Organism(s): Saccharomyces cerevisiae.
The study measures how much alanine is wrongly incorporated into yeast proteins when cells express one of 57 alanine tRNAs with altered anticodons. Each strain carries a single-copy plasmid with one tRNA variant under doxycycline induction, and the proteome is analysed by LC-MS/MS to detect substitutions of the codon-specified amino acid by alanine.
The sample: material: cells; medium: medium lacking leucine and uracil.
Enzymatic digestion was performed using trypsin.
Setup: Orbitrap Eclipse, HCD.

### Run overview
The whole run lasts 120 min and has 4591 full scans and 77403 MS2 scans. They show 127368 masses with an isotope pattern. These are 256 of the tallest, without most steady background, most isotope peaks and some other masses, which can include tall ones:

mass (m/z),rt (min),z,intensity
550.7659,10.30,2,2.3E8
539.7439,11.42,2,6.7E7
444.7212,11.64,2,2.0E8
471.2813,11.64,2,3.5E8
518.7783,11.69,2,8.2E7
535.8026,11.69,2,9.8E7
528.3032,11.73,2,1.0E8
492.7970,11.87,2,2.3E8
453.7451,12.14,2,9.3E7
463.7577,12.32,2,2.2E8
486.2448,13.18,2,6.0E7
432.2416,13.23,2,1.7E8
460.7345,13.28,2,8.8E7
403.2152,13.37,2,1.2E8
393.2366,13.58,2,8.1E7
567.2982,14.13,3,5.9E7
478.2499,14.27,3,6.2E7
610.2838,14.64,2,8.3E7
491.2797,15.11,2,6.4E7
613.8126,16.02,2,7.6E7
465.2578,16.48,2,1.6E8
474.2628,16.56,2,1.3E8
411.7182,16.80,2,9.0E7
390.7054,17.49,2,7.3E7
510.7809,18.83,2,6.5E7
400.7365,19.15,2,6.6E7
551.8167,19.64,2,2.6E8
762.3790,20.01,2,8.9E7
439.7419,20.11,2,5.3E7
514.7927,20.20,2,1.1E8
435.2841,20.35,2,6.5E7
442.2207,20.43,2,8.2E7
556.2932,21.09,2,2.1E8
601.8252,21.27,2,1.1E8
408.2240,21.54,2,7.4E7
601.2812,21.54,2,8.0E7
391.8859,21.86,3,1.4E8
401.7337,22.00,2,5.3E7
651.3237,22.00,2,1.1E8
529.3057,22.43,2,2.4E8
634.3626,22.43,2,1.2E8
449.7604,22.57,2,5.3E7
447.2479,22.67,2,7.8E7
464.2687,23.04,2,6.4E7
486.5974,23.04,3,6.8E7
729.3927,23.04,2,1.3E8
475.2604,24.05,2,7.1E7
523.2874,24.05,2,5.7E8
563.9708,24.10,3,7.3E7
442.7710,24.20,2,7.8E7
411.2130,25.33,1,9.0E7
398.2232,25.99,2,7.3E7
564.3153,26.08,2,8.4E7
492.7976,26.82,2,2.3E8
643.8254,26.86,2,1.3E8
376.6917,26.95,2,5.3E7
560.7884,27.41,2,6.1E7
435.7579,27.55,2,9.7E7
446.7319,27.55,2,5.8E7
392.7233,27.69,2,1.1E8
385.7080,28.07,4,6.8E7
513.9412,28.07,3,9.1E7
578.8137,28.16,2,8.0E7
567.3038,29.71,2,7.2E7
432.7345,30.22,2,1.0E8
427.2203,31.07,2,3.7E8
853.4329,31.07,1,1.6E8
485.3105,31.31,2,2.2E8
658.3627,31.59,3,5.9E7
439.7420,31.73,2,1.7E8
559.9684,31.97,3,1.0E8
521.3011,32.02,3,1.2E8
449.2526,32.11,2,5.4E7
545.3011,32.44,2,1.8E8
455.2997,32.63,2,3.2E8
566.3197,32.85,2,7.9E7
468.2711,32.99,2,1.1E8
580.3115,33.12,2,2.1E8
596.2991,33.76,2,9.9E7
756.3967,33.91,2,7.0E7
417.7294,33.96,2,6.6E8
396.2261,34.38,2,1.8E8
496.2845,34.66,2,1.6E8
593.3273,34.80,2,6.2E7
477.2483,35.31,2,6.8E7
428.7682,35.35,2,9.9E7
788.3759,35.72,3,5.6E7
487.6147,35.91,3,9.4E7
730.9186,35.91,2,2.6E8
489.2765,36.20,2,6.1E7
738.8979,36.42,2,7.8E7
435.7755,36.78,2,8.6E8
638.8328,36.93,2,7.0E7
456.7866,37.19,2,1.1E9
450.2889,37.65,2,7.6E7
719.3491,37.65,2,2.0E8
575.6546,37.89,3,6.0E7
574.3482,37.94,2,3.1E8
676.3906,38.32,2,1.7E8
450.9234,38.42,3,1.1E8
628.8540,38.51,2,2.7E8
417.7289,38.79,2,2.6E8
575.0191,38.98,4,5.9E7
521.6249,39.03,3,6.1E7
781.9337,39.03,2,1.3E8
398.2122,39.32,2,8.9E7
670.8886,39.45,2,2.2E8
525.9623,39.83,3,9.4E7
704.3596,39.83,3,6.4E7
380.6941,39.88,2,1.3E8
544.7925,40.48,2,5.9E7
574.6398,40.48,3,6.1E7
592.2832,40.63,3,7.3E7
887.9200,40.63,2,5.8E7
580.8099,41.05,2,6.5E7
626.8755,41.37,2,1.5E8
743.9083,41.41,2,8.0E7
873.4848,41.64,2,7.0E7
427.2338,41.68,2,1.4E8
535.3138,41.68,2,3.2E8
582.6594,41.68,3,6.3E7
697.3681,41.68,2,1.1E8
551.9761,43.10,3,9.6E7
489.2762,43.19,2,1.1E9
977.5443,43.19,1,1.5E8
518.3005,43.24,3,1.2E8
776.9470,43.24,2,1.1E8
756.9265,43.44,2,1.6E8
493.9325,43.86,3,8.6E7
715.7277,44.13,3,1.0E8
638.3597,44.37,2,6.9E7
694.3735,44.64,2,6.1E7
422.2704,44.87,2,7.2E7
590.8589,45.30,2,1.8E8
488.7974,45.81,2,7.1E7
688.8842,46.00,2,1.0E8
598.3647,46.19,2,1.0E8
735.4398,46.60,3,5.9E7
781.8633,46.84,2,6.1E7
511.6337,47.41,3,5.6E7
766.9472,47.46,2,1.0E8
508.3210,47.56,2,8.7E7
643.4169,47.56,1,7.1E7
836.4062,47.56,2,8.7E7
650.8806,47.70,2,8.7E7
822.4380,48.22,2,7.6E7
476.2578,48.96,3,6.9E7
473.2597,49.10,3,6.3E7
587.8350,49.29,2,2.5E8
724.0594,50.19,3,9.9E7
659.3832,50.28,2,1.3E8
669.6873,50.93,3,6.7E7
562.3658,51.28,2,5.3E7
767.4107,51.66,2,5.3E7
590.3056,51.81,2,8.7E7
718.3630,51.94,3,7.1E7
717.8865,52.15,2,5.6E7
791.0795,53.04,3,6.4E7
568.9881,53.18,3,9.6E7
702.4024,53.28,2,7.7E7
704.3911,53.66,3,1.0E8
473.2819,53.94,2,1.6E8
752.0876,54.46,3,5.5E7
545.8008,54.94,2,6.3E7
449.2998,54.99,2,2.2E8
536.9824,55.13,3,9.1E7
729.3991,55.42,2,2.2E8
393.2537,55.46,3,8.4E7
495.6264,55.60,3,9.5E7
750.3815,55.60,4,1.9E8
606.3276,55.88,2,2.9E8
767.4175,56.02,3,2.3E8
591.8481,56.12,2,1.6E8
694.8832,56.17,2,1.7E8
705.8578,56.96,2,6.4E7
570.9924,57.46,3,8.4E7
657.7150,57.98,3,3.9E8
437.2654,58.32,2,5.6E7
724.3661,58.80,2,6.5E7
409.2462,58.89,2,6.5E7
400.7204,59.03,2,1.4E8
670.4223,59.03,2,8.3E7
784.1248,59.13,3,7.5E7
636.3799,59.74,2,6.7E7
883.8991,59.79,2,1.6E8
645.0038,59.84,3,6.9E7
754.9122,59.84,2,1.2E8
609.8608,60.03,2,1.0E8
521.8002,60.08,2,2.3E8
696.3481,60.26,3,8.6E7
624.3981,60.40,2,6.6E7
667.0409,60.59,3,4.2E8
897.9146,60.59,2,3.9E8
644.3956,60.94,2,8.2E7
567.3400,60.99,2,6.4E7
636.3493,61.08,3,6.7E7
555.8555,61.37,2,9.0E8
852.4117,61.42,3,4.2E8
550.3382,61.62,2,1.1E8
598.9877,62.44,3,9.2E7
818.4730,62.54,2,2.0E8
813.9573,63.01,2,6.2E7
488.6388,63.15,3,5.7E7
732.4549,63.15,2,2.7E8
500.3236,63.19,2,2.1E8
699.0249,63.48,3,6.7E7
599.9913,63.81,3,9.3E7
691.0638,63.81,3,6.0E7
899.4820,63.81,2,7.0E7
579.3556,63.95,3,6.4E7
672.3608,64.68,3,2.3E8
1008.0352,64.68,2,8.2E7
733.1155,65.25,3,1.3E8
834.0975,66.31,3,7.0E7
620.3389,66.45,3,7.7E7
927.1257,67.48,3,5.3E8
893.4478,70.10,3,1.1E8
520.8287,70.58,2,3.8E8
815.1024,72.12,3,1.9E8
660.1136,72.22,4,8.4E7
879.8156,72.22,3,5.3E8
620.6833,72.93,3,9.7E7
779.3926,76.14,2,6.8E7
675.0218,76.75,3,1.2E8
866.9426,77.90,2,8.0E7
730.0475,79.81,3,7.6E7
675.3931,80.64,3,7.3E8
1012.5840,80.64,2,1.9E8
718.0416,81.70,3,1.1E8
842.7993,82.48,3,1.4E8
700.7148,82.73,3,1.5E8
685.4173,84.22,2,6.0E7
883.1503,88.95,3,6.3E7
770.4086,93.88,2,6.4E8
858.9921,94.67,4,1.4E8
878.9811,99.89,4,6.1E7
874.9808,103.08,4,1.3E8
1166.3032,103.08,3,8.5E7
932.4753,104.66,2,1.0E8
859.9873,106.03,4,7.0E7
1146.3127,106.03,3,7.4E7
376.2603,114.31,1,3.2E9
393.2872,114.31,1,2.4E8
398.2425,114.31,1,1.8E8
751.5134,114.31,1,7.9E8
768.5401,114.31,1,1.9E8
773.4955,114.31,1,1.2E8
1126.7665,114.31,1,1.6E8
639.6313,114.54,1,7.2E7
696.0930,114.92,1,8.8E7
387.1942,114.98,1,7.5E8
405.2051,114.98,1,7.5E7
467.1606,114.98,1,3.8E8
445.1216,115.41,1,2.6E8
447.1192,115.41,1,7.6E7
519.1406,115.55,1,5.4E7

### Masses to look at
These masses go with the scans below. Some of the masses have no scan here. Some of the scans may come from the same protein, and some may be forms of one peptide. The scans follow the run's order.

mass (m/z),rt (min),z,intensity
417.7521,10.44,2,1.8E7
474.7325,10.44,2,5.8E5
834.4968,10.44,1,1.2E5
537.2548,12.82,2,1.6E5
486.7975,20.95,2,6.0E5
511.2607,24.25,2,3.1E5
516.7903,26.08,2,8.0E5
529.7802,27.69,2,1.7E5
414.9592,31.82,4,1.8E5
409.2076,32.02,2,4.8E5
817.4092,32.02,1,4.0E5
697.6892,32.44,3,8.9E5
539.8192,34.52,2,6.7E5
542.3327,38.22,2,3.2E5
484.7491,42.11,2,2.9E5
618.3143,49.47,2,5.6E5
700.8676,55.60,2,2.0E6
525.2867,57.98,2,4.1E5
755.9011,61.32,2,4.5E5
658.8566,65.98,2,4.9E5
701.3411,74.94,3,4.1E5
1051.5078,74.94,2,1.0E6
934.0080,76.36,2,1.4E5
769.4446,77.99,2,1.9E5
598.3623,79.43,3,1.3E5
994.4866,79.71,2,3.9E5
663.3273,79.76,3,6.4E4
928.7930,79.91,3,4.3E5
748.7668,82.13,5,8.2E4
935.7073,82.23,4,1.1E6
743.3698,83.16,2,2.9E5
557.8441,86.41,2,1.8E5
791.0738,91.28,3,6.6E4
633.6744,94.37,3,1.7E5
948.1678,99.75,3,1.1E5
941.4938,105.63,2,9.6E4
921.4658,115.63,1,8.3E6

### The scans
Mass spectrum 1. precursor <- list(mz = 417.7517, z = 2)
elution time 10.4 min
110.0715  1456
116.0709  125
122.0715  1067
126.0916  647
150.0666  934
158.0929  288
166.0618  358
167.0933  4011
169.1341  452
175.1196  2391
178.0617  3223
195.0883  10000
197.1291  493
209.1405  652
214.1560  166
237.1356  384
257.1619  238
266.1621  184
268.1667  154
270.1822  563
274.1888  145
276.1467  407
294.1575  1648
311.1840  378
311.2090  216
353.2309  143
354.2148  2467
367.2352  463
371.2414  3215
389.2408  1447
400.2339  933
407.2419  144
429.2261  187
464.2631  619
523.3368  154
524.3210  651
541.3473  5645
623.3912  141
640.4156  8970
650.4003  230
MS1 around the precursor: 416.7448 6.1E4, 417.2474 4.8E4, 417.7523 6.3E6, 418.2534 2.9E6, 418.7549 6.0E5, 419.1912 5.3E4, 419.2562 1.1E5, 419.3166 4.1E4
Peak annotations: 110.0715 [imm. H] | 126.0916 [imm. K(ac)-NH3] | 158.0929 [y1-NH3] | 167.0933 [a2] | 169.1341 [int. PV-CO] | 175.1196 [y1] | 195.0883 [b2] | 197.1291 [int. PV] | 209.1405 [int. HV-CO] | 237.1356 [int. HV] | 257.1619 [y2-NH3] | 266.1621 [a3] | 268.1667 [int. K(ac)P] | 270.1822 [int. VK(ac)] | 274.1888 [y2] | 276.1467 [b3-H2O] | 294.1575 [b3] | 353.2309 [y3-H2O] | 354.2148 [y3-NH3] | 367.2352 [int. VK(ac)P] | 371.2414 [y3] | 389.2408 [y6^2+] | 407.2419 [int. HVK(ac)] | 464.2631 [b4] | 523.3368 [y4-H2O] | 524.3210 [y4-NH3] | 541.3473 [y4] | 623.3912 [y5-NH3] | 640.4156 [y5]
Interpretation: GHVK(ac)PVR
Estimated confidence: near certain, 99%
Close rivals: none found
From: Small ribosomal subunit protein eS26A (RPS26A, P39938) (or a close relative)

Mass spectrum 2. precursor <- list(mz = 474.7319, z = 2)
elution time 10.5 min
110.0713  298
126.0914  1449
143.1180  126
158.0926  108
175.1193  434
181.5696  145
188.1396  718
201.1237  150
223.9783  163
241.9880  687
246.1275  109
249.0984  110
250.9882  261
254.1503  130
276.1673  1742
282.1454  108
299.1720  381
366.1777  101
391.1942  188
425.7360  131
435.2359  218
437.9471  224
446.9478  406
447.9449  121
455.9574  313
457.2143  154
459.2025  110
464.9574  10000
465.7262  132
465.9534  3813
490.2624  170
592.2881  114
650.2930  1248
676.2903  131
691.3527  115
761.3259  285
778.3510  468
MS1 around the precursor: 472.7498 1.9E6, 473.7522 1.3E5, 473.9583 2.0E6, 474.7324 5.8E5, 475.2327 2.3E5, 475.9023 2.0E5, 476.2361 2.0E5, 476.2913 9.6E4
Peak annotations: 126.0914 [imm. K(ac)-NH3] | 143.1180 [a1] | 158.0926 [y1-NH3] | 175.1193 [y1] | 276.1673 [y2] | 282.1454 [b2-NH3] | 299.1720 [b2] | 391.1942 [y3] | 459.2025 [b3] | 465.7262 [p-H2O^2+] | 490.2624 [y4] | 650.2930 [y5] | 761.3259 [y6-NH3] | 778.3510 [y6]
Interpretation: K(ac)QC(cam)VDTR
Estimated confidence: near certain, 99%
Close rivals: none found
From: DNA repair/transcription protein MET18/MMS19 (MET18, P40469)

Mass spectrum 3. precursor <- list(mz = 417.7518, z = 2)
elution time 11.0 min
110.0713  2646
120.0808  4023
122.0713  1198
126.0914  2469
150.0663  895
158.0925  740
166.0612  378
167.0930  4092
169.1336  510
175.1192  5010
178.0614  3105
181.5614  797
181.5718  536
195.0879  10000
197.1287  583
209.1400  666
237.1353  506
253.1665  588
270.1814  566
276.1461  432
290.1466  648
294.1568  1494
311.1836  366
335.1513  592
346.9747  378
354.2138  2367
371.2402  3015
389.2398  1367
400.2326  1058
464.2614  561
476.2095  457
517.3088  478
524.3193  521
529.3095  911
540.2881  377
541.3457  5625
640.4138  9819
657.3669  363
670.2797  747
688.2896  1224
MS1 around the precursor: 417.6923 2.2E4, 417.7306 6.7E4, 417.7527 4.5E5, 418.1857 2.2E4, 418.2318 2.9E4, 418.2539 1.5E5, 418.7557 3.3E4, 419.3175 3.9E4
Same precursor as scan 1. Shared peaks include scan 1's b2, b3, b4, y1, y3, y4, y5 and y6^2+.
Peak annotations: 110.0713 [imm. H] | 126.0914 [imm. K(ac)-NH3] | 158.0925 [y1-NH3] | 167.0930 [a2] | 169.1336 [int. PV-CO] | 175.1192 [y1] | 195.0879 [b2] | 197.1287 [int. PV] | 209.1400 [int. HV-CO] | 237.1353 [int. HV] | 270.1814 [int. VK(ac)] | 276.1461 [b3-H2O] | 294.1568 [b3] | 354.2138 [y3-NH3] | 371.2402 [y3] | 389.2398 [y6^2+] | 464.2614 [b4] | 524.3193 [y4-NH3] | 541.3457 [y4] | 640.4138 [y5]
Interpretation: GHVK(ac)PVR
Estimated confidence: near certain, 99%
Close rivals: none found
From: Small ribosomal subunit protein eS26A (RPS26A, P39938) (or a close relative)

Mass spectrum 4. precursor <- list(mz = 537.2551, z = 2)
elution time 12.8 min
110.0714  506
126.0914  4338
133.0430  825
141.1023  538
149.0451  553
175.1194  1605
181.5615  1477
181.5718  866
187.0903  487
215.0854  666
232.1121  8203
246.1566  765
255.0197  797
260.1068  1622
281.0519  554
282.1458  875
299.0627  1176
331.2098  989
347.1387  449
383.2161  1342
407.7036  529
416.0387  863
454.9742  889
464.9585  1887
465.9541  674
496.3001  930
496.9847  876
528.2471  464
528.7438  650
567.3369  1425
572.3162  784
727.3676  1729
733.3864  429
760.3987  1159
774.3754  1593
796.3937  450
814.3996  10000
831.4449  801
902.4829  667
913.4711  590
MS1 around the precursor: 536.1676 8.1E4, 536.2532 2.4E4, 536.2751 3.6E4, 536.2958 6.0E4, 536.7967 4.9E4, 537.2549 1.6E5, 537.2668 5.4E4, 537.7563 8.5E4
Peak annotations: 110.0714 [imm. H] | 133.0430 [a1] | 175.1194 [y1] | 232.1121 [a2] | 246.1566 [y2] | 260.1068 [b2] | 347.1387 [b3] | 383.2161 [y3] | 407.7036 [y7^2+] | 496.3001 [y4] | 528.2471 [p-H2O^2+] | 528.7438 [p-NH3^2+] | 567.3369 [y5] | 727.3676 [y6] | 796.3937 [y7-H2O] | 814.3996 [y7] | 913.4711 [y8]
Interpretation: C(cam)VSC(cam)AIHAR
Estimated confidence: near certain, 99%
Close rivals: none found
From: Small ribosomal subunit protein eS26A (RPS26A, P39938) (or a close relative)

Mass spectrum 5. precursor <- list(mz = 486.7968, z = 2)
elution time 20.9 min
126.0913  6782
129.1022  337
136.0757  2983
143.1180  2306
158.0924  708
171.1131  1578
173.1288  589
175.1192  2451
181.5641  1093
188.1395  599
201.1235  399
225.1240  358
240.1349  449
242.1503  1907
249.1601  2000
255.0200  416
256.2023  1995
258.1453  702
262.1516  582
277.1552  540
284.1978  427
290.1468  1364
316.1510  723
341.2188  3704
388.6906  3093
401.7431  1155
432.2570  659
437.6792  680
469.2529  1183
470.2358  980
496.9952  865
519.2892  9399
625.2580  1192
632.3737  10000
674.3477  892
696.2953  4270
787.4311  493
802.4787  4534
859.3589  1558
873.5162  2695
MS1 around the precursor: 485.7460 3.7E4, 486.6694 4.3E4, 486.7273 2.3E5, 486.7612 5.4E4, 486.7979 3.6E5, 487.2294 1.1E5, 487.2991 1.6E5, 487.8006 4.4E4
Peak annotations: 126.0913 [imm. K(ac)-NH3] | 143.1180 [a2] | 158.0924 [y1-NH3] | 171.1131 [b2] | 173.1288 [int. IS-CO] | 175.1192 [y1] | 201.1235 [int. IS] | 240.1349 [int. SK(ac)-H2O] | 242.1503 [int. AK(ac)] | 256.2023 [int. K(ac)I-CO] | 258.1453 [int. SK(ac)] | 262.1516 [y2] | 284.1978 [int. K(ac)I] | 341.2188 [b3] | 401.7431 [y6^2+] | 432.2570 [y3] | 519.2892 [y4] | 632.3737 [y5] | 802.4787 [y6] | 873.5162 [y7]
Interpretation: VAK(ac)ISK(ac)SR
Estimated confidence: very likely, 90%
Close rivals: none found
From: DNA repair/transcription protein MET18/MMS19 (MET18, P40469)

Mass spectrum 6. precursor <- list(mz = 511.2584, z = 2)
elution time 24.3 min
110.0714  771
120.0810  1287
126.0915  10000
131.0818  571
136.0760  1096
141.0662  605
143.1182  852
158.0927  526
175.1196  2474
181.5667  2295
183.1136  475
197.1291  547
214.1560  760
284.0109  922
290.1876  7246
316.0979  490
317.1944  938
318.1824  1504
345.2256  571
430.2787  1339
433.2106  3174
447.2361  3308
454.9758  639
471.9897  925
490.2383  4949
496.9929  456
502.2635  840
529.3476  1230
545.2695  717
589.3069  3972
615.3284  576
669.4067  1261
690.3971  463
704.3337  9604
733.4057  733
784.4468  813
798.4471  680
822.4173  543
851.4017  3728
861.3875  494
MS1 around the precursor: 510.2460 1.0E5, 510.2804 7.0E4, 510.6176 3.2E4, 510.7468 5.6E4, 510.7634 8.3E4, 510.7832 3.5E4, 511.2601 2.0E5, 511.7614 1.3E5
Peak annotations: 120.0810 [imm. F] | 126.0915 [imm. K(ac)-NH3] | 143.1182 [a1] | 158.0927 [y1-NH3] | 175.1196 [y1] | 290.1876 [a2] | 318.1824 [b2] | 433.2106 [b3] | 490.2383 [y5] | 704.3337 [y7] | 851.4017 [y8]
Interpretation: K(ac)FDVGGNSR
Estimated confidence: near certain, 99%
Close rivals: none found
From: Dolichol kinase (SEC59, P20048)

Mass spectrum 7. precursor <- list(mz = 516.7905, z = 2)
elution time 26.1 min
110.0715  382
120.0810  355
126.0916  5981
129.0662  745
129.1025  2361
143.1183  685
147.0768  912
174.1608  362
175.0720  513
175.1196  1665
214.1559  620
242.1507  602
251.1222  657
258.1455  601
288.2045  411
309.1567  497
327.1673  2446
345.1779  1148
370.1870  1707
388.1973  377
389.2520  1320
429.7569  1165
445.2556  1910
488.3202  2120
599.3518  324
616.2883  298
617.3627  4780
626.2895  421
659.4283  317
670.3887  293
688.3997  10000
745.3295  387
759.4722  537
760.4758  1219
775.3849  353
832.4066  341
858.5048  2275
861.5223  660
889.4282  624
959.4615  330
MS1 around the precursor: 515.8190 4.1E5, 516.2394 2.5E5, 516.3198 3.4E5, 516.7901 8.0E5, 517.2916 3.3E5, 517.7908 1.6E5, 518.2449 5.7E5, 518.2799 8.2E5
Peak annotations: 126.0916 [imm. K(ac)-NH3] | 143.1183 [imm. K(ac)] | 147.0768 [a2] | 175.0720 [b2] | 175.1196 [y1] | 214.1559 [int. K(ac)A-CO] | 242.1507 [int. K(ac)A] | 258.1455 [int. SK(ac)] | 288.2045 [y2] | 327.1673 [b3-H2O] | 345.1779 [b3] | 389.2520 [y3] | 429.7569 [y7^2+] | 488.3202 [y4] | 599.3518 [y5-H2O] | 617.3627 [y5] | 670.3887 [y6-H2O] | 688.3997 [y6] | 858.5048 [y7]
Interpretation: SSK(ac)AEVTIR
Estimated confidence: near certain, 99%
Close rivals: none found
From: DNA repair/transcription protein MET18/MMS19 (MET18, P40469)

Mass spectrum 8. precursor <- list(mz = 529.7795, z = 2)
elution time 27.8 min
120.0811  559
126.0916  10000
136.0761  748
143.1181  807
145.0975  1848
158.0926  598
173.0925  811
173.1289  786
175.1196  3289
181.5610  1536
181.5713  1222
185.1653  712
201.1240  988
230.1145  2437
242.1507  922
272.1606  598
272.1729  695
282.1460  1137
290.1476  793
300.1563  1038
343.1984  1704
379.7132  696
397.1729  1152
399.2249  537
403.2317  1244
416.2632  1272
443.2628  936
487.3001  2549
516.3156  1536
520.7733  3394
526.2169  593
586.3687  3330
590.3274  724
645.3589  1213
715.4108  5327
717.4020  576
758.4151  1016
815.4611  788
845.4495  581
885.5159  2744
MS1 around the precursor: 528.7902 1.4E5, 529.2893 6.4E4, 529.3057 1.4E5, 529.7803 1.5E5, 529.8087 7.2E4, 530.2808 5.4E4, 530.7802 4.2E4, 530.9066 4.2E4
Peak annotations: 126.0916 [imm. K(ac)-NH3] | 143.1181 [imm. K(ac)] | 158.0926 [y1-NH3] | 175.1196 [y1] | 290.1476 [y2] | 397.1729 [b3-NH3] | 403.2317 [y3] | 516.3156 [y4] | 520.7733 [p-H2O^2+] | 526.2169 [b4-NH3] | 645.3589 [y5] | 815.4611 [y6]
Interpretation: QDK(ac)ELIDR
Estimated confidence: near certain, 99%
Close rivals: none found
From: Pre-mRNA-splicing factor URN1 (URN1, Q06525)

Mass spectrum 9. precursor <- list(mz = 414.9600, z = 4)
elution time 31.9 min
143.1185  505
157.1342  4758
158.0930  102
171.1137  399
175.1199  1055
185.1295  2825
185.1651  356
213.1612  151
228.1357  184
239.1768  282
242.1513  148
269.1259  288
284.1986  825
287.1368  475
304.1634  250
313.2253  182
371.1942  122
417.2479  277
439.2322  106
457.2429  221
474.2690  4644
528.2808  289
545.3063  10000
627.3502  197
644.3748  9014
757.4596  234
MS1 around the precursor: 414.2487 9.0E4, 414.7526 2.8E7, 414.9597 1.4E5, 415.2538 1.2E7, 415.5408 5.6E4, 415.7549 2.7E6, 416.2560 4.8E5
Peak annotations: 158.0930 [y1-NH3] | 175.1199 [y1] | 228.1357 [b2] | 371.1942 [int. QEI] | 417.2479 [y3] | 528.2808 [y4-NH3] | 545.3063 [y4]
Interpretation: QVM(ox)MFSATLSQEIR
Estimated confidence: long shot, 35%
Close rivals: K(ac)LHYC(cam)VSC(cam)AIHAR (long shot, 20%); anything else (toss-up, 45%)
More than one peptide fits the precursor and some of the fragments.

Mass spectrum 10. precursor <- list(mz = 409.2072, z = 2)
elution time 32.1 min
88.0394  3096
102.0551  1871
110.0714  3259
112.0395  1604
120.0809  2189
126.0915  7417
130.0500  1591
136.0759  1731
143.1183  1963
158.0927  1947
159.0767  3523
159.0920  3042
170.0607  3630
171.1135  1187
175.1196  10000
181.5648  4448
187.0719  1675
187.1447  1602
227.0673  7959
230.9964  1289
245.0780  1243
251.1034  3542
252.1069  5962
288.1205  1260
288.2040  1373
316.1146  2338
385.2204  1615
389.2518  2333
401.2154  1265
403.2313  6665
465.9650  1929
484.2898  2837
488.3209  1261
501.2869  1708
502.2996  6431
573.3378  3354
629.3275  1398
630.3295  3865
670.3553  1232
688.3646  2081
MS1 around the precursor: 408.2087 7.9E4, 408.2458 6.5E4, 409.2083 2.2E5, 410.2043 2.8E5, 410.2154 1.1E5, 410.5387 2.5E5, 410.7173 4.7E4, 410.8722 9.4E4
Peak annotations: 88.0394 [imm. D] | 102.0551 [a1] | 158.0927 [y1-NH3] | 175.1196 [y1] | 288.2040 [y2] | 385.2204 [y3-H2O] | 403.2313 [y3] | 670.3553 [y6-H2O] | 688.3646 [y6]
Interpretation: EVGEDIR
Estimated confidence: near certain, 98%
Close rivals: none found
From: Pheromone-regulated membrane protein 5 (PRM5, P40476)

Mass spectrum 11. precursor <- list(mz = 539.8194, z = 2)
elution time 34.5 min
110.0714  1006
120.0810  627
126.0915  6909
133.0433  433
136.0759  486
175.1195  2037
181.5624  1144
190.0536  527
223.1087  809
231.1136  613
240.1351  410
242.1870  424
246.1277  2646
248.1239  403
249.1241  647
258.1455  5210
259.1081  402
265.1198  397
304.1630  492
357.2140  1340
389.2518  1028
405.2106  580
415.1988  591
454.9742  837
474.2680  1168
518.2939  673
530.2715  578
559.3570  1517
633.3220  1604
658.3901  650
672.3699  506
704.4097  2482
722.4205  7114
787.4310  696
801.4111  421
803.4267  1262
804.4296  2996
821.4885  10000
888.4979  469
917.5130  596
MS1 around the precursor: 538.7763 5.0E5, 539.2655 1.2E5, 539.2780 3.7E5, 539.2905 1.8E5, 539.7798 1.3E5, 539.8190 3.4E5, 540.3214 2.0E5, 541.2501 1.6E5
Peak annotations: 126.0915 [imm. K(ac)-NH3] | 136.0759 [imm. Y] | 175.1195 [y1] | 240.1351 [b2-H2O] | 258.1455 [b2] | 357.2140 [b3] | 389.2518 [y3] | 559.3570 [y4] | 672.3699 [b5-H2O] | 704.4097 [y5-H2O] | 722.4205 [y5] | 821.4885 [y6]
Interpretation: SK(ac)VYK(ac)TLR
Estimated confidence: very likely, 90%
Close rivals: none found
From: UPF0744 protein YSC83 (YSC83, P32792)

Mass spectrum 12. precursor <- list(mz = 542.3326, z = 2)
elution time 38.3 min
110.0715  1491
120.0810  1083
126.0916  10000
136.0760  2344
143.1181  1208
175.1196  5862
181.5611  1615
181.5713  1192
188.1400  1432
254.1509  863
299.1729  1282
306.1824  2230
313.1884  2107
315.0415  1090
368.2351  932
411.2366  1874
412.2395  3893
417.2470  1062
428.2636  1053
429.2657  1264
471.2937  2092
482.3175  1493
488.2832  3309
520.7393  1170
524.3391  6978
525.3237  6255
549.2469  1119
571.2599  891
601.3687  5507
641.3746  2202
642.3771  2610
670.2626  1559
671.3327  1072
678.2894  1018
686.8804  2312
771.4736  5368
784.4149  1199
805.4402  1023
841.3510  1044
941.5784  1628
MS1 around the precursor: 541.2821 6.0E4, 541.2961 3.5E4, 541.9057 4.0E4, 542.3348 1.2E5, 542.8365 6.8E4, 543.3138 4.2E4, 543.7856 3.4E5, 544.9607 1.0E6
Peak annotations: 126.0916 [imm. K(ac)-NH3] | 143.1181 [imm. K(ac)] | 175.1196 [y1] | 313.1884 [b3] | 417.2470 [y3] | 471.2937 [y7^2+] | 488.2832 [y4] | 601.3687 [y5] | 771.4736 [y6] | 941.5784 [y7]
Interpretation: AAK(ac)K(ac)LALER
Estimated confidence: very likely, 90%
Close rivals: none found
From: Uncharacterized protein YNL050C (YNL050C, P53952)

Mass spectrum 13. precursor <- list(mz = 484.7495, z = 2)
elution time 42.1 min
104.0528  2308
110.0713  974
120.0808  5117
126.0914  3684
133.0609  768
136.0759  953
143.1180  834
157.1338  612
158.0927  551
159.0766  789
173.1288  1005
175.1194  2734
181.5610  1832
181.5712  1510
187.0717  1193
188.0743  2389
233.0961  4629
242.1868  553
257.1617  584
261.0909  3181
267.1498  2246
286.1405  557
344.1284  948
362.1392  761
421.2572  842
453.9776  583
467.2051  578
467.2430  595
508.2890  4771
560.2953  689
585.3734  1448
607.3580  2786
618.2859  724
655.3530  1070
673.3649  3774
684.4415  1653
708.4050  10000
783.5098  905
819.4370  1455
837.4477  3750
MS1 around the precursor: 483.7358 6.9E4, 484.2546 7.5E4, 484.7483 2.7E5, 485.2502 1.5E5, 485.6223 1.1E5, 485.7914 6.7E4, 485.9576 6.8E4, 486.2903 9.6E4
Peak annotations: 104.0528 [imm. M] | 120.0808 [imm. F] | 158.0927 [y1-NH3] | 175.1194 [y1] | 233.0961 [a2] | 257.1617 [y2-NH3] | 261.0909 [b2] | 344.1284 [b3-H2O] | 362.1392 [b3] | 421.2572 [y3] | 508.2890 [y4] | 607.3580 [y5] | 708.4050 [y6] | 819.4370 [y7-H2O] | 837.4477 [y7]
Interpretation: METVSFVR
Estimated confidence: near certain, 99%
Close rivals: none found
From: DNA mismatch repair protein HSM3 (HSM3, P38348)

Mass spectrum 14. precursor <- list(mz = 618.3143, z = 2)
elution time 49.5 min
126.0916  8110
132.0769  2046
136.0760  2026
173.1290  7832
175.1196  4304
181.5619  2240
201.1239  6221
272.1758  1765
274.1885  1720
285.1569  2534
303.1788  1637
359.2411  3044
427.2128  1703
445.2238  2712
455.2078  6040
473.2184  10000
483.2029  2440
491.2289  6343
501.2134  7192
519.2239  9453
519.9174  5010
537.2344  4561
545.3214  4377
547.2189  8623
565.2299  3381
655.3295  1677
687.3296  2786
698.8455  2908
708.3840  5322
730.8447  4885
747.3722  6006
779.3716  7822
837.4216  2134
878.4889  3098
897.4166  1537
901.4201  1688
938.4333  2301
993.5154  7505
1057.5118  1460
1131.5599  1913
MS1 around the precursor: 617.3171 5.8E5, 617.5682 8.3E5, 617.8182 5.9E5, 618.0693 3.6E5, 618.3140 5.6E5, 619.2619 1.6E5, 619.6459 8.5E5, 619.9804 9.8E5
Peak annotations: 126.0916 [imm. K(ac)-NH3] | 136.0760 [imm. Y] | 175.1196 [y1] | 359.2411 [y3] | 545.3214 [y4] | 708.3840 [y5] | 878.4889 [y6] | 993.5154 [y7]
Interpretation: NQDK(ac)YWALR
Estimated confidence: near certain, 99%
Close rivals: none found
From: DNA mismatch repair protein HSM3 (HSM3, P38348)

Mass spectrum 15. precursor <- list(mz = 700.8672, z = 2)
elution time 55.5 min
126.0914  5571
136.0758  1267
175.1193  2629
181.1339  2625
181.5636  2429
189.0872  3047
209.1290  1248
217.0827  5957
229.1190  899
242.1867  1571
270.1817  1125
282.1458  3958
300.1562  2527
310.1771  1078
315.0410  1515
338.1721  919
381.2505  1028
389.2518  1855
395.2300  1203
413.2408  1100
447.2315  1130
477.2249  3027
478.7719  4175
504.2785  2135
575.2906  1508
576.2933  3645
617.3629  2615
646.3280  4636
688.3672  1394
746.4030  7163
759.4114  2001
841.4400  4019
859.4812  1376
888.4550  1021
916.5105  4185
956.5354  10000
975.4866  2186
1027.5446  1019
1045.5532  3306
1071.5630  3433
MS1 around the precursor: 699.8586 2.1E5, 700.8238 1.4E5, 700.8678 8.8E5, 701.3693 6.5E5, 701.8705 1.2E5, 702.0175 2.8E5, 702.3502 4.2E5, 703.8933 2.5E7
Peak annotations: 126.0914 [imm. K(ac)-NH3] | 175.1193 [y1] | 189.0872 [a2] | 217.0827 [b2] | 229.1190 [int. ID] | 242.1867 [int. K(ac)V-CO] | 270.1817 [int. K(ac)V] | 381.2505 [int. PLK(ac)] | 477.2249 [y4] | 478.7719 [y8^2+] | 576.2933 [y5] | 746.4030 [y6] | 859.4812 [y7] | 956.5354 [y8] | 1071.5630 [y9]
Interpretation: SEIDPLK(ac)VAAC(cam)R
Estimated confidence: near certain, 99%
Close rivals: none found
From: DNA mismatch repair protein HSM3 (HSM3, P38348)

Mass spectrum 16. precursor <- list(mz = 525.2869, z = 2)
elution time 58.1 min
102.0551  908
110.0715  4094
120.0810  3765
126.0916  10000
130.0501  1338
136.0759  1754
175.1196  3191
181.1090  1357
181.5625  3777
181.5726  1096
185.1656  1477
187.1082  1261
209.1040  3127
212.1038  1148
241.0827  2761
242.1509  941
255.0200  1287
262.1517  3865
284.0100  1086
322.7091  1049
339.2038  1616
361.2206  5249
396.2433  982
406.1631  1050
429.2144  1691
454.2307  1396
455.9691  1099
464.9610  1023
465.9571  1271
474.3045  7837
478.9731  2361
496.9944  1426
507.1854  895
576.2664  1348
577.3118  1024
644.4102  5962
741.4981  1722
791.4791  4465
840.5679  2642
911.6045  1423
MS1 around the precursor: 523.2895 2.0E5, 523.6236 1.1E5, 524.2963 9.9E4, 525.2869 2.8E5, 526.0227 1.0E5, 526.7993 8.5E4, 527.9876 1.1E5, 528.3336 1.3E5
Peak annotations: 102.0551 [a1] | 120.0810 [imm. F] | 126.0916 [imm. K(ac)-NH3] | 130.0501 [b1] | 175.1196 [y1] | 187.1082 [int. VS] | 241.0827 [b2-H2O] | 262.1517 [y2] | 322.7091 [y5^2+] | 361.2206 [y3] | 396.2433 [y6^2+] | 406.1631 [b3] | 474.3045 [y4] | 576.2664 [b4] | 644.4102 [y5] | 791.4791 [y6]
Interpretation: (ac)-SEFK(ac)IVSR
Estimated confidence: near certain, 99%
Close rivals: none found
From: Uncharacterized protein YNL050C (YNL050C, P53952)

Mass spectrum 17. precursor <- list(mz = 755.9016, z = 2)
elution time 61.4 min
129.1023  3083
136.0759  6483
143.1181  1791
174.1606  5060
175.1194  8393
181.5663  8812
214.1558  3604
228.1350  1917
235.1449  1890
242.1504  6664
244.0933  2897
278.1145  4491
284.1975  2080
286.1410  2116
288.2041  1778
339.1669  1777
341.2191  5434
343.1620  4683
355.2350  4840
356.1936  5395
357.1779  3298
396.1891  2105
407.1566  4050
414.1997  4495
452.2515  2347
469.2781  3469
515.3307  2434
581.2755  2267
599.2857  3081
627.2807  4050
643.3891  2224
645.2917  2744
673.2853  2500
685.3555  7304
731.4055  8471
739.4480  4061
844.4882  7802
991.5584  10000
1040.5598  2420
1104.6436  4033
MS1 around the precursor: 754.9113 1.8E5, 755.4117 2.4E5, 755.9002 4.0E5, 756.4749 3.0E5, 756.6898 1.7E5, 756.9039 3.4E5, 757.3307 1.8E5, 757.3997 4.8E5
Peak annotations: 136.0759 [imm. Y] | 143.1181 [imm. K(ac)] | 175.1194 [y1] | 278.1145 [b2] | 288.2041 [y2] | 339.1669 [int. NEL-H2O] | 341.2191 [int. GK(ac)I] | 357.1779 [int. NEL] | 407.1566 [b3] | 515.3307 [y4] | 731.4055 [y6] | 844.4882 [y7] | 991.5584 [y8] | 1104.6436 [y9]
Interpretation: YNELFISEGK(ac)IR
Estimated confidence: near certain, 99%
Close rivals: none found
From: DNA repair/transcription protein MET18/MMS19 (MET18, P40469)

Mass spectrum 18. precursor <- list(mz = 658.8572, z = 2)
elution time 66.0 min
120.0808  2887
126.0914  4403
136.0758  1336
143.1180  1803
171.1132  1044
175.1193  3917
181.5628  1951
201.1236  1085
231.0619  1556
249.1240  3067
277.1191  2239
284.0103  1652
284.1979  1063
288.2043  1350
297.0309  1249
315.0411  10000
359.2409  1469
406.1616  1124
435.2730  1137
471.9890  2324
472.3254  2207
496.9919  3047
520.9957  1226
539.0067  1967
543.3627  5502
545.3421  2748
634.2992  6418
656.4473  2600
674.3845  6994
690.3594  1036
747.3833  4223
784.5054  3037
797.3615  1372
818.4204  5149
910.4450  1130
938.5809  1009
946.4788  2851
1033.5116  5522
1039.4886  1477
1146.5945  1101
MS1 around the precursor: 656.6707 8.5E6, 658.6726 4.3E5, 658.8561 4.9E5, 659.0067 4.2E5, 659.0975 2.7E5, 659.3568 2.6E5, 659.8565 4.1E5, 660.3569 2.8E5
Peak annotations: 143.1180 [a2] | 171.1132 [b2] | 175.1193 [y1] | 284.1979 [b3] | 634.2992 [y5] | 747.3833 [y6] | 818.4204 [y7] | 946.4788 [y8] | 1033.5116 [y9] | 1146.5945 [y10]
Interpretation: GLLSQAIGC(cam)IER
Estimated confidence: near certain, 99%
Close rivals: none found
From: Nucleoporin NUP85 (NUP85, P46673)

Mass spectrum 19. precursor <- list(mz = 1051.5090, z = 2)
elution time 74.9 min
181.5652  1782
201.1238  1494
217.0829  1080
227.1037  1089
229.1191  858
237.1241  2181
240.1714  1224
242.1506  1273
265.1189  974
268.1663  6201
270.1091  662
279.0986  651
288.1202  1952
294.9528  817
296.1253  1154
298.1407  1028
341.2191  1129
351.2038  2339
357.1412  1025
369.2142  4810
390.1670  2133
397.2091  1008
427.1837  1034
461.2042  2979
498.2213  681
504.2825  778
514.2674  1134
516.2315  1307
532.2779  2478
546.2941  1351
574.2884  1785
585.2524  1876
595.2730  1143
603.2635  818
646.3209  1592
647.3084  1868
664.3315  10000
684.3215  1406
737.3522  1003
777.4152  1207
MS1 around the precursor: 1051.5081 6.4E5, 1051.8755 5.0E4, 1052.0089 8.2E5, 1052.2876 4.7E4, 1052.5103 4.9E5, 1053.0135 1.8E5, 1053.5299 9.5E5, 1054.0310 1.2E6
Peak annotations: 201.1238 [a2] | 229.1191 [b2] | 270.1091 [int. SEA-H2O] | 279.0986 [y2-NH3] | 288.1202 [int. SEA] | 296.1253 [y2] | 298.1407 [b3-H2O] | 351.2038 [int. PK(ac)T-H2O] | 369.2142 [int. PK(ac)T] | 390.1670 [int. YPE] | 427.1837 [b4-H2O] | 461.2042 [int. PEYA] | 498.2213 [b5-H2O] | 516.2315 [b5] | 532.2779 [int. PK(ac)TY] | 574.2884 [int. PEYAL] | 585.2524 [b6-H2O] | 603.2635 [b6] | 646.3209 [y5-H2O] | 647.3084 [y5-NH3] | 664.3315 [y5] | 684.3215 [b7-H2O] | 777.4152 [y6]
Interpretation: DLSEASVYPEYALPK(ac)TYN
Estimated confidence: very likely, 90%
Close rivals: none found
From: Small ribosomal subunit protein eS26A (RPS26A, P39938) (or a close relative)

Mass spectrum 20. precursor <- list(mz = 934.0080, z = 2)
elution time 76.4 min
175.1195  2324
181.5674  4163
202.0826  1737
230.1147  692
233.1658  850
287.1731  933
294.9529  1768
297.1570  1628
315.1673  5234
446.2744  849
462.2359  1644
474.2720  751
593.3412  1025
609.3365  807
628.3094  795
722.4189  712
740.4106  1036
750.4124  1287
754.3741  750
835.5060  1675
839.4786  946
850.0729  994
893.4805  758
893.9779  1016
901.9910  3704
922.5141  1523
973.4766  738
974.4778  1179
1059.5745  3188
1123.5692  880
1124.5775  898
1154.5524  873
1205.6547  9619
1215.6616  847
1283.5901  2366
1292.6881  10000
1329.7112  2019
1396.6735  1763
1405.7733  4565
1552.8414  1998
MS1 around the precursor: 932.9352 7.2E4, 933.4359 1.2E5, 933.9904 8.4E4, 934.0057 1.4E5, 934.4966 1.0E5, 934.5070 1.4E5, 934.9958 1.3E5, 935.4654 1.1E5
Peak annotations: 175.1195 [y1] | 202.0826 [b2] | 287.1731 [a3] | 297.1570 [b3-H2O] | 315.1673 [b3] | 446.2744 [y3] | 462.2359 [b4] | 609.3365 [y4] | 722.4189 [y5] | 835.5060 [y6] | 1205.6547 [y10] | 1292.6881 [y11] | 1405.7733 [y12] | 1552.8414 [y13]
Interpretation: NSLFISPTGDILYK(ac)TR
Estimated confidence: near certain, 99%
Close rivals: none found
From: Pheromone-regulated membrane protein 5 (PRM5, P40476)

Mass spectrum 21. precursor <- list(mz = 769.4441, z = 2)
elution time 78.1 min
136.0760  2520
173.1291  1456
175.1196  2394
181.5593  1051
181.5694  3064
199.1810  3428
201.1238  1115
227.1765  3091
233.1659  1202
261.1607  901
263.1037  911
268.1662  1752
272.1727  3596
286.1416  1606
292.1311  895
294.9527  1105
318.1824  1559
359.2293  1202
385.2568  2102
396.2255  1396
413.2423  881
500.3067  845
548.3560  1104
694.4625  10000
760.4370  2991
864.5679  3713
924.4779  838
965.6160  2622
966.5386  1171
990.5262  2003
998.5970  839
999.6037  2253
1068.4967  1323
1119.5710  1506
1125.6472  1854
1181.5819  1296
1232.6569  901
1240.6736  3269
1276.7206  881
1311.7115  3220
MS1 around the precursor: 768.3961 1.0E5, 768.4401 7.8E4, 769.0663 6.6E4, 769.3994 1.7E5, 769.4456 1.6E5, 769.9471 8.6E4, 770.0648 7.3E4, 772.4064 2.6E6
Peak annotations: 175.1196 [y1] | 199.1810 [a2] | 227.1765 [b2] | 268.1662 [int. GLP] | 272.1727 [y2] | 385.2568 [y3] | 413.2423 [b4] | 694.4625 [y6] | 760.4370 [p-H2O^2+] | 864.5679 [y8] | 965.6160 [y9] | 1125.6472 [y10] | 1240.6736 [y11] | 1311.7115 [y12]
Interpretation: LLADC(cam)TGLPIVIPR
Estimated confidence: near certain, 99%
Close rivals: none found
From: D-ribulokinase YDR109C (YDR109C, Q04585)

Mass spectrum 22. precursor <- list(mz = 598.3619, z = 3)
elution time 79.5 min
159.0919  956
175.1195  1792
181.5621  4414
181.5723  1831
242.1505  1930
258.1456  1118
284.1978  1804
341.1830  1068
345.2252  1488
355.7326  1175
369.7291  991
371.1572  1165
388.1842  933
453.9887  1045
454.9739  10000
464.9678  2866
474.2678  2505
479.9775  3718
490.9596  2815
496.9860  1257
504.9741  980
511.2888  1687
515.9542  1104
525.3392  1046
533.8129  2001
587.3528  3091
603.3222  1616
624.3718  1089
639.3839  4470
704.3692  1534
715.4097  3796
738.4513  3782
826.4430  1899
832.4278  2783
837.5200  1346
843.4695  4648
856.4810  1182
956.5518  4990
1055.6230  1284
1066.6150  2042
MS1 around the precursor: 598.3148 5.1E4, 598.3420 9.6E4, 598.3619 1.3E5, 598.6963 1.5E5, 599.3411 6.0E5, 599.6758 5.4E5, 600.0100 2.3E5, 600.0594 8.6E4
Peak annotations: 175.1195 [y1] | 242.1505 [int. LQ] | 284.1978 [b2] | 345.2252 [y2] | 369.7291 [b6^2+] | 474.2678 [y3] | 525.3392 [b4] | 587.3528 [y4] | 639.3839 [b5] | 715.4097 [y5] | 738.4513 [b6] | 826.4430 [y6-NH3] | 837.5200 [b7] | 843.4695 [y6] | 956.5518 [y7] | 1055.6230 [y8]
Interpretation: LK(ac)LQNVVLQQLEK(ac)R
Estimated confidence: likely, 80%
Close rivals: anything else (long shot, 20%)
From: Vacuolar fusion protein MON1 (MON1, P53129), if the peptide is right

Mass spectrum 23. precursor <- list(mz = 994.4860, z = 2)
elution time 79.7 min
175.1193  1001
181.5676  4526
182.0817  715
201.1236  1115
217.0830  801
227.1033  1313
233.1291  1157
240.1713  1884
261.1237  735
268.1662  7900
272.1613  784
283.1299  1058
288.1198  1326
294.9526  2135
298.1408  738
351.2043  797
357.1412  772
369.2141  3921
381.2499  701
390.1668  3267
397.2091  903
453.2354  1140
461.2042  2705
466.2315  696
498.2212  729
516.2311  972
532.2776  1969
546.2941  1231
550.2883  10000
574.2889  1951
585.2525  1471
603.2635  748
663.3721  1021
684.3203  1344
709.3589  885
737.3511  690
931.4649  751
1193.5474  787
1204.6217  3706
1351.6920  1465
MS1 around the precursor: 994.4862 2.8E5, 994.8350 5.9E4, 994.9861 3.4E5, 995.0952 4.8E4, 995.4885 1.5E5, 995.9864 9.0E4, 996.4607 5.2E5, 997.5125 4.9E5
Against scan 19, this peptide measures about 114.05 Da lighter. Shared peaks include scan 19's b5 and b6. Moved by the same mass: scan 19's y2 to 182.0817 (y1 here), y5 to 550.2883 (y4 here), y6 to 663.3721 (y5 here).
Peak annotations: 182.0817 [y1] | 201.1236 [a2] | 283.1299 [y2] | 288.1198 [int. SEA] | 298.1408 [b3-H2O] | 351.2043 [int. PK(ac)T-H2O] | 369.2141 [int. PK(ac)T] | 381.2499 [int. LPK(ac)] | 390.1668 [int. YPE] | 453.2354 [y3] | 461.2042 [int. PEYA] | 498.2212 [b5-H2O] | 516.2311 [b5] | 532.2776 [y4-H2O] | 550.2883 [y4] | 574.2889 [int. PEYAL] | 585.2525 [b6-H2O] | 603.2635 [b6] | 663.3721 [y5] | 684.3203 [b7-H2O]
Interpretation: DLSEASVYPEYALPK(ac)TY
Estimated confidence: very likely, 90%
Close rivals: none found
From: Small ribosomal subunit protein eS26A (RPS26A, P39938) (or a close relative)

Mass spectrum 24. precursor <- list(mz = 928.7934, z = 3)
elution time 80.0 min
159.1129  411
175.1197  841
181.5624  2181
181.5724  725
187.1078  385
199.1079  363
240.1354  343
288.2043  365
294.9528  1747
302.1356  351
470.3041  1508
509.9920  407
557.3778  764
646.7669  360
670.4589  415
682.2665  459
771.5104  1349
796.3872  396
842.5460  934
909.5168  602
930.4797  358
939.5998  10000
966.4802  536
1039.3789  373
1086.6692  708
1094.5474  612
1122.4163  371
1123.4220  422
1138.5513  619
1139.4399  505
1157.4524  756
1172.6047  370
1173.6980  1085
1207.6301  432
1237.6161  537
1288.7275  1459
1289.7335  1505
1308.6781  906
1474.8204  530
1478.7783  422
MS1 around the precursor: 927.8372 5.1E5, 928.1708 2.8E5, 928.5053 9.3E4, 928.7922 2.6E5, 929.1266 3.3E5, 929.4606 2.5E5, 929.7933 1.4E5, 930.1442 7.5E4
Peak annotations: none made
Interpretation: no peptide assigned

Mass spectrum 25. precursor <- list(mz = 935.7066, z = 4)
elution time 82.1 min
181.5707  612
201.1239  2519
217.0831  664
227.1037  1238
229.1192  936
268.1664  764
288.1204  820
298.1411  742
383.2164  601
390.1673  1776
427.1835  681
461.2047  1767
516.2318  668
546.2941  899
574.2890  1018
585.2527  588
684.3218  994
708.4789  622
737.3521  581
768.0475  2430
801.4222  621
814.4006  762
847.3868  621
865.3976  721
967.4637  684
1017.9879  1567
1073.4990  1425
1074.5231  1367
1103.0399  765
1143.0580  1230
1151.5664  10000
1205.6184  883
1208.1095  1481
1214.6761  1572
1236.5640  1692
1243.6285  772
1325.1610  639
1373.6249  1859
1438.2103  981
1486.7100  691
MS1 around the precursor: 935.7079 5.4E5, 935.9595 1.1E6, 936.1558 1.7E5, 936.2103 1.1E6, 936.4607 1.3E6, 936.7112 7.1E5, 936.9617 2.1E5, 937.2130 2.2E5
Peak annotations: 201.1239 [a2] | 217.0831 [int. SE] | 227.1037 [int. PE] | 229.1192 [b2] | 268.1664 [int. PK(ac)] | 288.1204 [int. SEA] | 298.1411 [b3-H2O] | 383.2164 [y3] | 390.1673 [int. YPE] | 427.1835 [b4-H2O] | 461.2047 [int. PEYA] | 516.2318 [b5] | 574.2890 [int. PEYAL] | 585.2527 [b6-H2O] | 684.3218 [b7-H2O] | 768.0475 [y18^3+] | 814.4006 [y7] | 847.3868 [b8-H2O] | 865.3976 [b8] | 967.4637 [y15^2+] | 1017.9879 [y16^2+] | 1073.4990 [y9] | 1103.0399 [y17^2+] | 1143.0580 [y18-NH3^2+] | 1151.5664 [y18^2+] | 1208.1095 [y19^2+] | 1236.5640 [y10] | 1243.6285 [y20^2+] | 1325.1610 [y21^2+] | 1373.6249 [y11] | 1438.2103 [y23^2+] | 1486.7100 [y12]
Interpretation: DLSEASVYPEYALPK(ac)TYNK(ac)LHYC(cam)VSC(cam)AIHAR
Estimated confidence: very likely, 90%
Close rivals: none found
From: Small ribosomal subunit protein eS26A (RPS26A, P39938) (or a close relative)

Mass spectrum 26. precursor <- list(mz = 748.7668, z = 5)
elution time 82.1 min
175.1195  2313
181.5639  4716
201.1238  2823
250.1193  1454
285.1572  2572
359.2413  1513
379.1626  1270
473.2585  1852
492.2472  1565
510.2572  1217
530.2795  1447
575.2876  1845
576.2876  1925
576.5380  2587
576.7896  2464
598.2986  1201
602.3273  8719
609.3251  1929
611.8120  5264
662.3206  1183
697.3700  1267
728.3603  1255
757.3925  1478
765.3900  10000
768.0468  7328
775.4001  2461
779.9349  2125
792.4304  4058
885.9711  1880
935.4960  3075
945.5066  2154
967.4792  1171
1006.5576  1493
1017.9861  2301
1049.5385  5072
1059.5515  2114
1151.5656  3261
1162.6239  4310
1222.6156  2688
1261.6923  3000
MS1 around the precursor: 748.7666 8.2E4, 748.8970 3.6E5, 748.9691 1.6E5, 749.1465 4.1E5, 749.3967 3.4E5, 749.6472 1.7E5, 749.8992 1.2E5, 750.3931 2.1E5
The same neutral mass and time as scan 25, whose y15^2+, y16^2+, y18^2+ and y18^3+ recur. So this is probably the same peptide, though this scan can't settle it alone.
Peak annotations: none made
Interpretation: no peptide assigned

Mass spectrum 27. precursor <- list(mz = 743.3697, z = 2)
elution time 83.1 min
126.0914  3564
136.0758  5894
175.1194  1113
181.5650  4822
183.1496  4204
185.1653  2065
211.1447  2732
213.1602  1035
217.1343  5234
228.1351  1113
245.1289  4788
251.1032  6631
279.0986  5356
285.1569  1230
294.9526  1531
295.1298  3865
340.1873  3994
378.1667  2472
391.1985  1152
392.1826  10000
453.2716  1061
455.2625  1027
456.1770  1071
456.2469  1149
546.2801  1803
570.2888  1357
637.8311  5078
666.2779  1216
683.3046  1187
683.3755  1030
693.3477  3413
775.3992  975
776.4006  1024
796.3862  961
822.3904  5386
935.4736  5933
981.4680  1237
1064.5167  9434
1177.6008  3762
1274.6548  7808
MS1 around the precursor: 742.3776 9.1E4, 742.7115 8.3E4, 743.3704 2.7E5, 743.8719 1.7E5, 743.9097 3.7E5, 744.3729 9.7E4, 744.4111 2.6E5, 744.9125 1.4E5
Peak annotations: 136.0758 [imm. Y] | 228.1351 [b2] | 295.1298 [y2] | 391.1985 [b3] | 392.1826 [y3] | 456.1770 [int. YYE] | 666.2779 [b5-NH3] | 683.3046 [b5] | 796.3862 [b6] | 981.4680 [b8]
Interpretation: QVYYELGQIPFE
Estimated confidence: near certain, 99%
Close rivals: none found
From: DNA repair/transcription protein MET18/MMS19 (MET18, P40469)

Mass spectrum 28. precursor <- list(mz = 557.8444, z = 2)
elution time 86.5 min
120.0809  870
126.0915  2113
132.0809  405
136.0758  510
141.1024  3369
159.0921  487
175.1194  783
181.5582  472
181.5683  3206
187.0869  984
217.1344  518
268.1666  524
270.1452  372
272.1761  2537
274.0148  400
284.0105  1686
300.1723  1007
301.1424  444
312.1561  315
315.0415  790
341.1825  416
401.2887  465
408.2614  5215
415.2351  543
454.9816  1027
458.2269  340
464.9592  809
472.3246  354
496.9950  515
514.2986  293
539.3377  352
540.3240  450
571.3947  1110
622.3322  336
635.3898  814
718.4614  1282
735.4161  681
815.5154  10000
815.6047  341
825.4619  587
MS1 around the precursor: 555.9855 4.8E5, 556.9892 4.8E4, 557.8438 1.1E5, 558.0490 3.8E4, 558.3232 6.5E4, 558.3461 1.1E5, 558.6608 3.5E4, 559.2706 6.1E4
Peak annotations: 120.0809 [imm. F] | 126.0915 [imm. K(ac)-NH3] | 159.0921 [imm. W] | 175.1194 [y1] | 272.1761 [a2] | 300.1723 [b2] | 401.2887 [y3] | 408.2614 [y6^2+] | 415.2351 [int. PFK(ac)] | 571.3947 [y4] | 718.4614 [y5] | 815.5154 [y6]
Interpretation: LWPFK(ac)ILR
Estimated confidence: near certain, 99%
Close rivals: none found
From: DNA repair/transcription protein MET18/MMS19 (MET18, P40469)

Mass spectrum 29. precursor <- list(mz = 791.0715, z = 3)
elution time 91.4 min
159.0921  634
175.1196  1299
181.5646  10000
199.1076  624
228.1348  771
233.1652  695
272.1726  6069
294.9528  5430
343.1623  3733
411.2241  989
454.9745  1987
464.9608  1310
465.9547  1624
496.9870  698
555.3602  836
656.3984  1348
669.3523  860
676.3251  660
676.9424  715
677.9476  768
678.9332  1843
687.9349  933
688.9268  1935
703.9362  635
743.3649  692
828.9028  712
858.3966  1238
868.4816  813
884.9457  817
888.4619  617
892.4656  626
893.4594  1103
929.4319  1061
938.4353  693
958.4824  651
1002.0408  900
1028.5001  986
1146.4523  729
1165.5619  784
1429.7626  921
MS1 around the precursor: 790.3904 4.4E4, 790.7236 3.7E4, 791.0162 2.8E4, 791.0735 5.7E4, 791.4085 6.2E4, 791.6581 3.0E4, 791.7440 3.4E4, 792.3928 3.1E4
Peak annotations: 175.1196 [y1] | 228.1348 [b2] | 272.1726 [y2] | 343.1623 [b3] | 858.3966 [y7] | 884.9457 [y15^2+] | 929.4319 [y8] | 958.4824 [y16^2+] | 1028.5001 [y9] | 1165.5619 [y10]
Interpretation: INDLFIETFLHVANGEK(carb)DPR
Estimated confidence: likely, 70%
Close rivals: anything else (long shot, 30%)
From: DNA repair/transcription protein MET18/MMS19 (MET18, P40469), if the peptide is right

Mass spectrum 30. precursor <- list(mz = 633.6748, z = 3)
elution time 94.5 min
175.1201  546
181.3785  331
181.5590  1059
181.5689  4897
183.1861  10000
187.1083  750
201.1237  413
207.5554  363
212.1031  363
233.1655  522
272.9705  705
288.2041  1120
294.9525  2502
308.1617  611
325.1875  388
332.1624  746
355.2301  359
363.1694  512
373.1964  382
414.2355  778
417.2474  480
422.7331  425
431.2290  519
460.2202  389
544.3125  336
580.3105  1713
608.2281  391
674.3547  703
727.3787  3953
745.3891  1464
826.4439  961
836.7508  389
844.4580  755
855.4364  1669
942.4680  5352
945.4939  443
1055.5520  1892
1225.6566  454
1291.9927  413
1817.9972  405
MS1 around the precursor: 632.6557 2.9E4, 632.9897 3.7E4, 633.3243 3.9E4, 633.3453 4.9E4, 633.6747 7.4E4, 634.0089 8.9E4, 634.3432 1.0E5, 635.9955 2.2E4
Peak annotations: 175.1201 [y1] | 201.1237 [int. LS] | 212.1031 [b2-H2O] | 288.2041 [y2] | 325.1875 [b3-H2O] | 332.1624 [int. APY] | 363.1694 [int. SQF] | 414.2355 [b4] | 417.2474 [y3] | 431.2290 [int. PYAV] | 544.3125 [int. PYAVL] | 580.3105 [y4] | 674.3547 [b6] | 727.3787 [y5] | 745.3891 [b7] | 826.4439 [b8-H2O] | 844.4580 [b8] | 855.4364 [y6] | 942.4680 [y7] | 1055.5520 [y8] | 1225.6566 [y10]
Interpretation: QTLAPYAVLSQFYELR
Estimated confidence: near certain, 99%
Close rivals: none found
From: Nucleoporin NUP85 (NUP85, P46673)

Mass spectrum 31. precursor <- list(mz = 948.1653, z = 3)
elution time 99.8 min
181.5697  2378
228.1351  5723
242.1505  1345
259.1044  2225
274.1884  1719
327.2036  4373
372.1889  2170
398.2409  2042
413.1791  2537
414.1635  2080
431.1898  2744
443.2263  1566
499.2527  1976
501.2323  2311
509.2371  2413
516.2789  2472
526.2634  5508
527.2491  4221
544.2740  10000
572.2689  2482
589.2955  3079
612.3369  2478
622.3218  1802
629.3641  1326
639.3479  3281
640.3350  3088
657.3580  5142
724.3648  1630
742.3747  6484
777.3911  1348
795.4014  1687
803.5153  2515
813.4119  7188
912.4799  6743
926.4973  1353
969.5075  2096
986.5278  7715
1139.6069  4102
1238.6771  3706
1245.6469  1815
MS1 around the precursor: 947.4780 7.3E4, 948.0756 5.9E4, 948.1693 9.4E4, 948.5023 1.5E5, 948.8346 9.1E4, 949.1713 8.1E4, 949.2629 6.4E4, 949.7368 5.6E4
Peak annotations: none made
Interpretation: unassigned

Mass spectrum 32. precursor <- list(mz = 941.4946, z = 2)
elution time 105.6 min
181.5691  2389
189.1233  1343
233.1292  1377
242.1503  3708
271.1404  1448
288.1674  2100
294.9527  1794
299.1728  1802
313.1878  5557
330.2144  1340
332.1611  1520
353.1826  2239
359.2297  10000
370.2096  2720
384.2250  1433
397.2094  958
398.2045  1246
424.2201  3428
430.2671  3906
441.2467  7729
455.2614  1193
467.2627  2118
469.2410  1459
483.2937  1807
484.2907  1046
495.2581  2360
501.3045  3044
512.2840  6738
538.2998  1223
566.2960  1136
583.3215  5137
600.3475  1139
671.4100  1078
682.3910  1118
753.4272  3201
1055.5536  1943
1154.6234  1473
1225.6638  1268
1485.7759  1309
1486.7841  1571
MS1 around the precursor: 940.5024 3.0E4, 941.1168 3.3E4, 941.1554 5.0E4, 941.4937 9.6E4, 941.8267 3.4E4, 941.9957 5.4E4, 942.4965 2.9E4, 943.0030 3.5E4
Relative to scan 30, this peptide measures about 17.03 Da lighter. Shared peaks include that scan's y8 and y10. Moved by the same mass: scan 30's b4 to 397.2094.
Peak annotations: 397.2094 [b4] | 1055.5536 [y8] | 1154.6234 [y9] | 1225.6638 [y10] | 1485.7759 [y12] | 1486.7841 [y12 13C]
Interpretation: (pyro)-QTLAPYAVLSQFYELR
Estimated confidence: very likely, 90%
Close rivals: none found
From: Nucleoporin NUP85 (NUP85, P46673)

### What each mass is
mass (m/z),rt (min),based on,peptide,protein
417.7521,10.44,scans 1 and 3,GHVK(ac)PVR,RPS26A (or a close relative)
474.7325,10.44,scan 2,K(ac)QC(cam)VDTR,MET18
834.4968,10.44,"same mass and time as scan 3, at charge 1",GHVK(ac)PVR,RPS26A (or a close relative)
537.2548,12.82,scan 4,C(cam)VSC(cam)AIHAR,RPS26A (or a close relative)
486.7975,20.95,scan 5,VAK(ac)ISK(ac)SR,MET18
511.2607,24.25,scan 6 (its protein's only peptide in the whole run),K(ac)FDVGGNSR,SEC59 (rests on one peptide)
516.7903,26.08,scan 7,SSK(ac)AEVTIR,MET18
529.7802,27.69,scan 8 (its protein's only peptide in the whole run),QDK(ac)ELIDR,URN1 (rests on one peptide)
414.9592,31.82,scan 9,QVM(ox)MFSATLSQEIR (only a guess),-
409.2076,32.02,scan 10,EVGEDIR,PRM5
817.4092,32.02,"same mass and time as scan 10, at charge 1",EVGEDIR,PRM5
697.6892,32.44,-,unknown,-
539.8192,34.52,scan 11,SK(ac)VYK(ac)TLR,YSC83
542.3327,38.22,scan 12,AAK(ac)K(ac)LALER,YNL050C
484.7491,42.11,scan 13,METVSFVR,HSM3
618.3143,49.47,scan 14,NQDK(ac)YWALR,HSM3
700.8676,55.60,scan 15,SEIDPLK(ac)VAAC(cam)R,HSM3
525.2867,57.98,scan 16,(ac)-SEFK(ac)IVSR,YNL050C
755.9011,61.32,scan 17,YNELFISEGK(ac)IR,MET18
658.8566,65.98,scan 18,GLLSQAIGC(cam)IER,NUP85
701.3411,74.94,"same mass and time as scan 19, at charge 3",DLSEASVYPEYALPK(ac)TYN,RPS26A (or a close relative)
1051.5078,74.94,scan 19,DLSEASVYPEYALPK(ac)TYN,RPS26A (or a close relative)
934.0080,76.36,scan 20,NSLFISPTGDILYK(ac)TR,PRM5
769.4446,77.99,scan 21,LLADC(cam)TGLPIVIPR,YDR109C
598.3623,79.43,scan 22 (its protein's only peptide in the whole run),LK(ac)LQNVVLQQLEK(ac)R (uncertain),"MON1, if the peptide is right (rests on one peptide)"
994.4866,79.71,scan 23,DLSEASVYPEYALPK(ac)TY,RPS26A (or a close relative)
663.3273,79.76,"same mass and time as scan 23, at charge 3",DLSEASVYPEYALPK(ac)TY,RPS26A (or a close relative)
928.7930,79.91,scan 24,unknown,-
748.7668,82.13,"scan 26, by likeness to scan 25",DLSEASVYPEYALPK(ac)TYNK(ac)LHYC(cam)VSC(cam)AIHAR,RPS26A (or a close relative)
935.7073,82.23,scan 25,DLSEASVYPEYALPK(ac)TYNK(ac)LHYC(cam)VSC(cam)AIHAR,RPS26A (or a close relative)
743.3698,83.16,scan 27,QVYYELGQIPFE,MET18
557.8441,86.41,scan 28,LWPFK(ac)ILR,MET18
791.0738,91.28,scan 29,INDLFIETFLHVANGEK(carb)DPR (uncertain),"MET18, if the peptide is right"
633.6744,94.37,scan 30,QTLAPYAVLSQFYELR,NUP85
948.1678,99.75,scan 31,unknown,-
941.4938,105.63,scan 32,(pyro)-QTLAPYAVLSQFYELR,NUP85
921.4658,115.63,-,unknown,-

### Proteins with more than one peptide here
- Scans 1, 3, 4, 19, 23 and 25: 5 peptides of Small ribosomal subunit protein eS26A (RPS26A, P39938). These scans cover residues 16-22 and 52-82 of its 119 residues. Each could also come from a close relative.
- Scans 2, 5, 7, 17, 27 and 28: 6 peptides of DNA repair/transcription protein MET18/MMS19 (MET18, P40469). These scans cover residues 145-152, 476-484, 606-613, 696-707 and 1014-1032 of its 1032 residues. Scan 29 may belong here too.
- Scans 10 and 20: 2 peptides of Pheromone-regulated membrane protein 5 (PRM5, P40476). These scans cover residues 192-207 and 254-260 of its 318 residues.
- Scans 12 and 16: 2 peptides of Uncharacterized protein YNL050C (YNL050C, P53952). These scans cover residues 2-9 and 214-222 of its 270 residues.
- Scans 13, 14 and 15: 3 peptides of DNA mismatch repair protein HSM3 (HSM3, P38348). These scans cover residues 107-118, 188-195 and 250-258 of its 480 residues.
- Scans 18, 30 and 32: 2 peptides of Nucleoporin NUP85 (NUP85, P46673). These scans cover residues 256-267 and 622-637 of its 744 residues.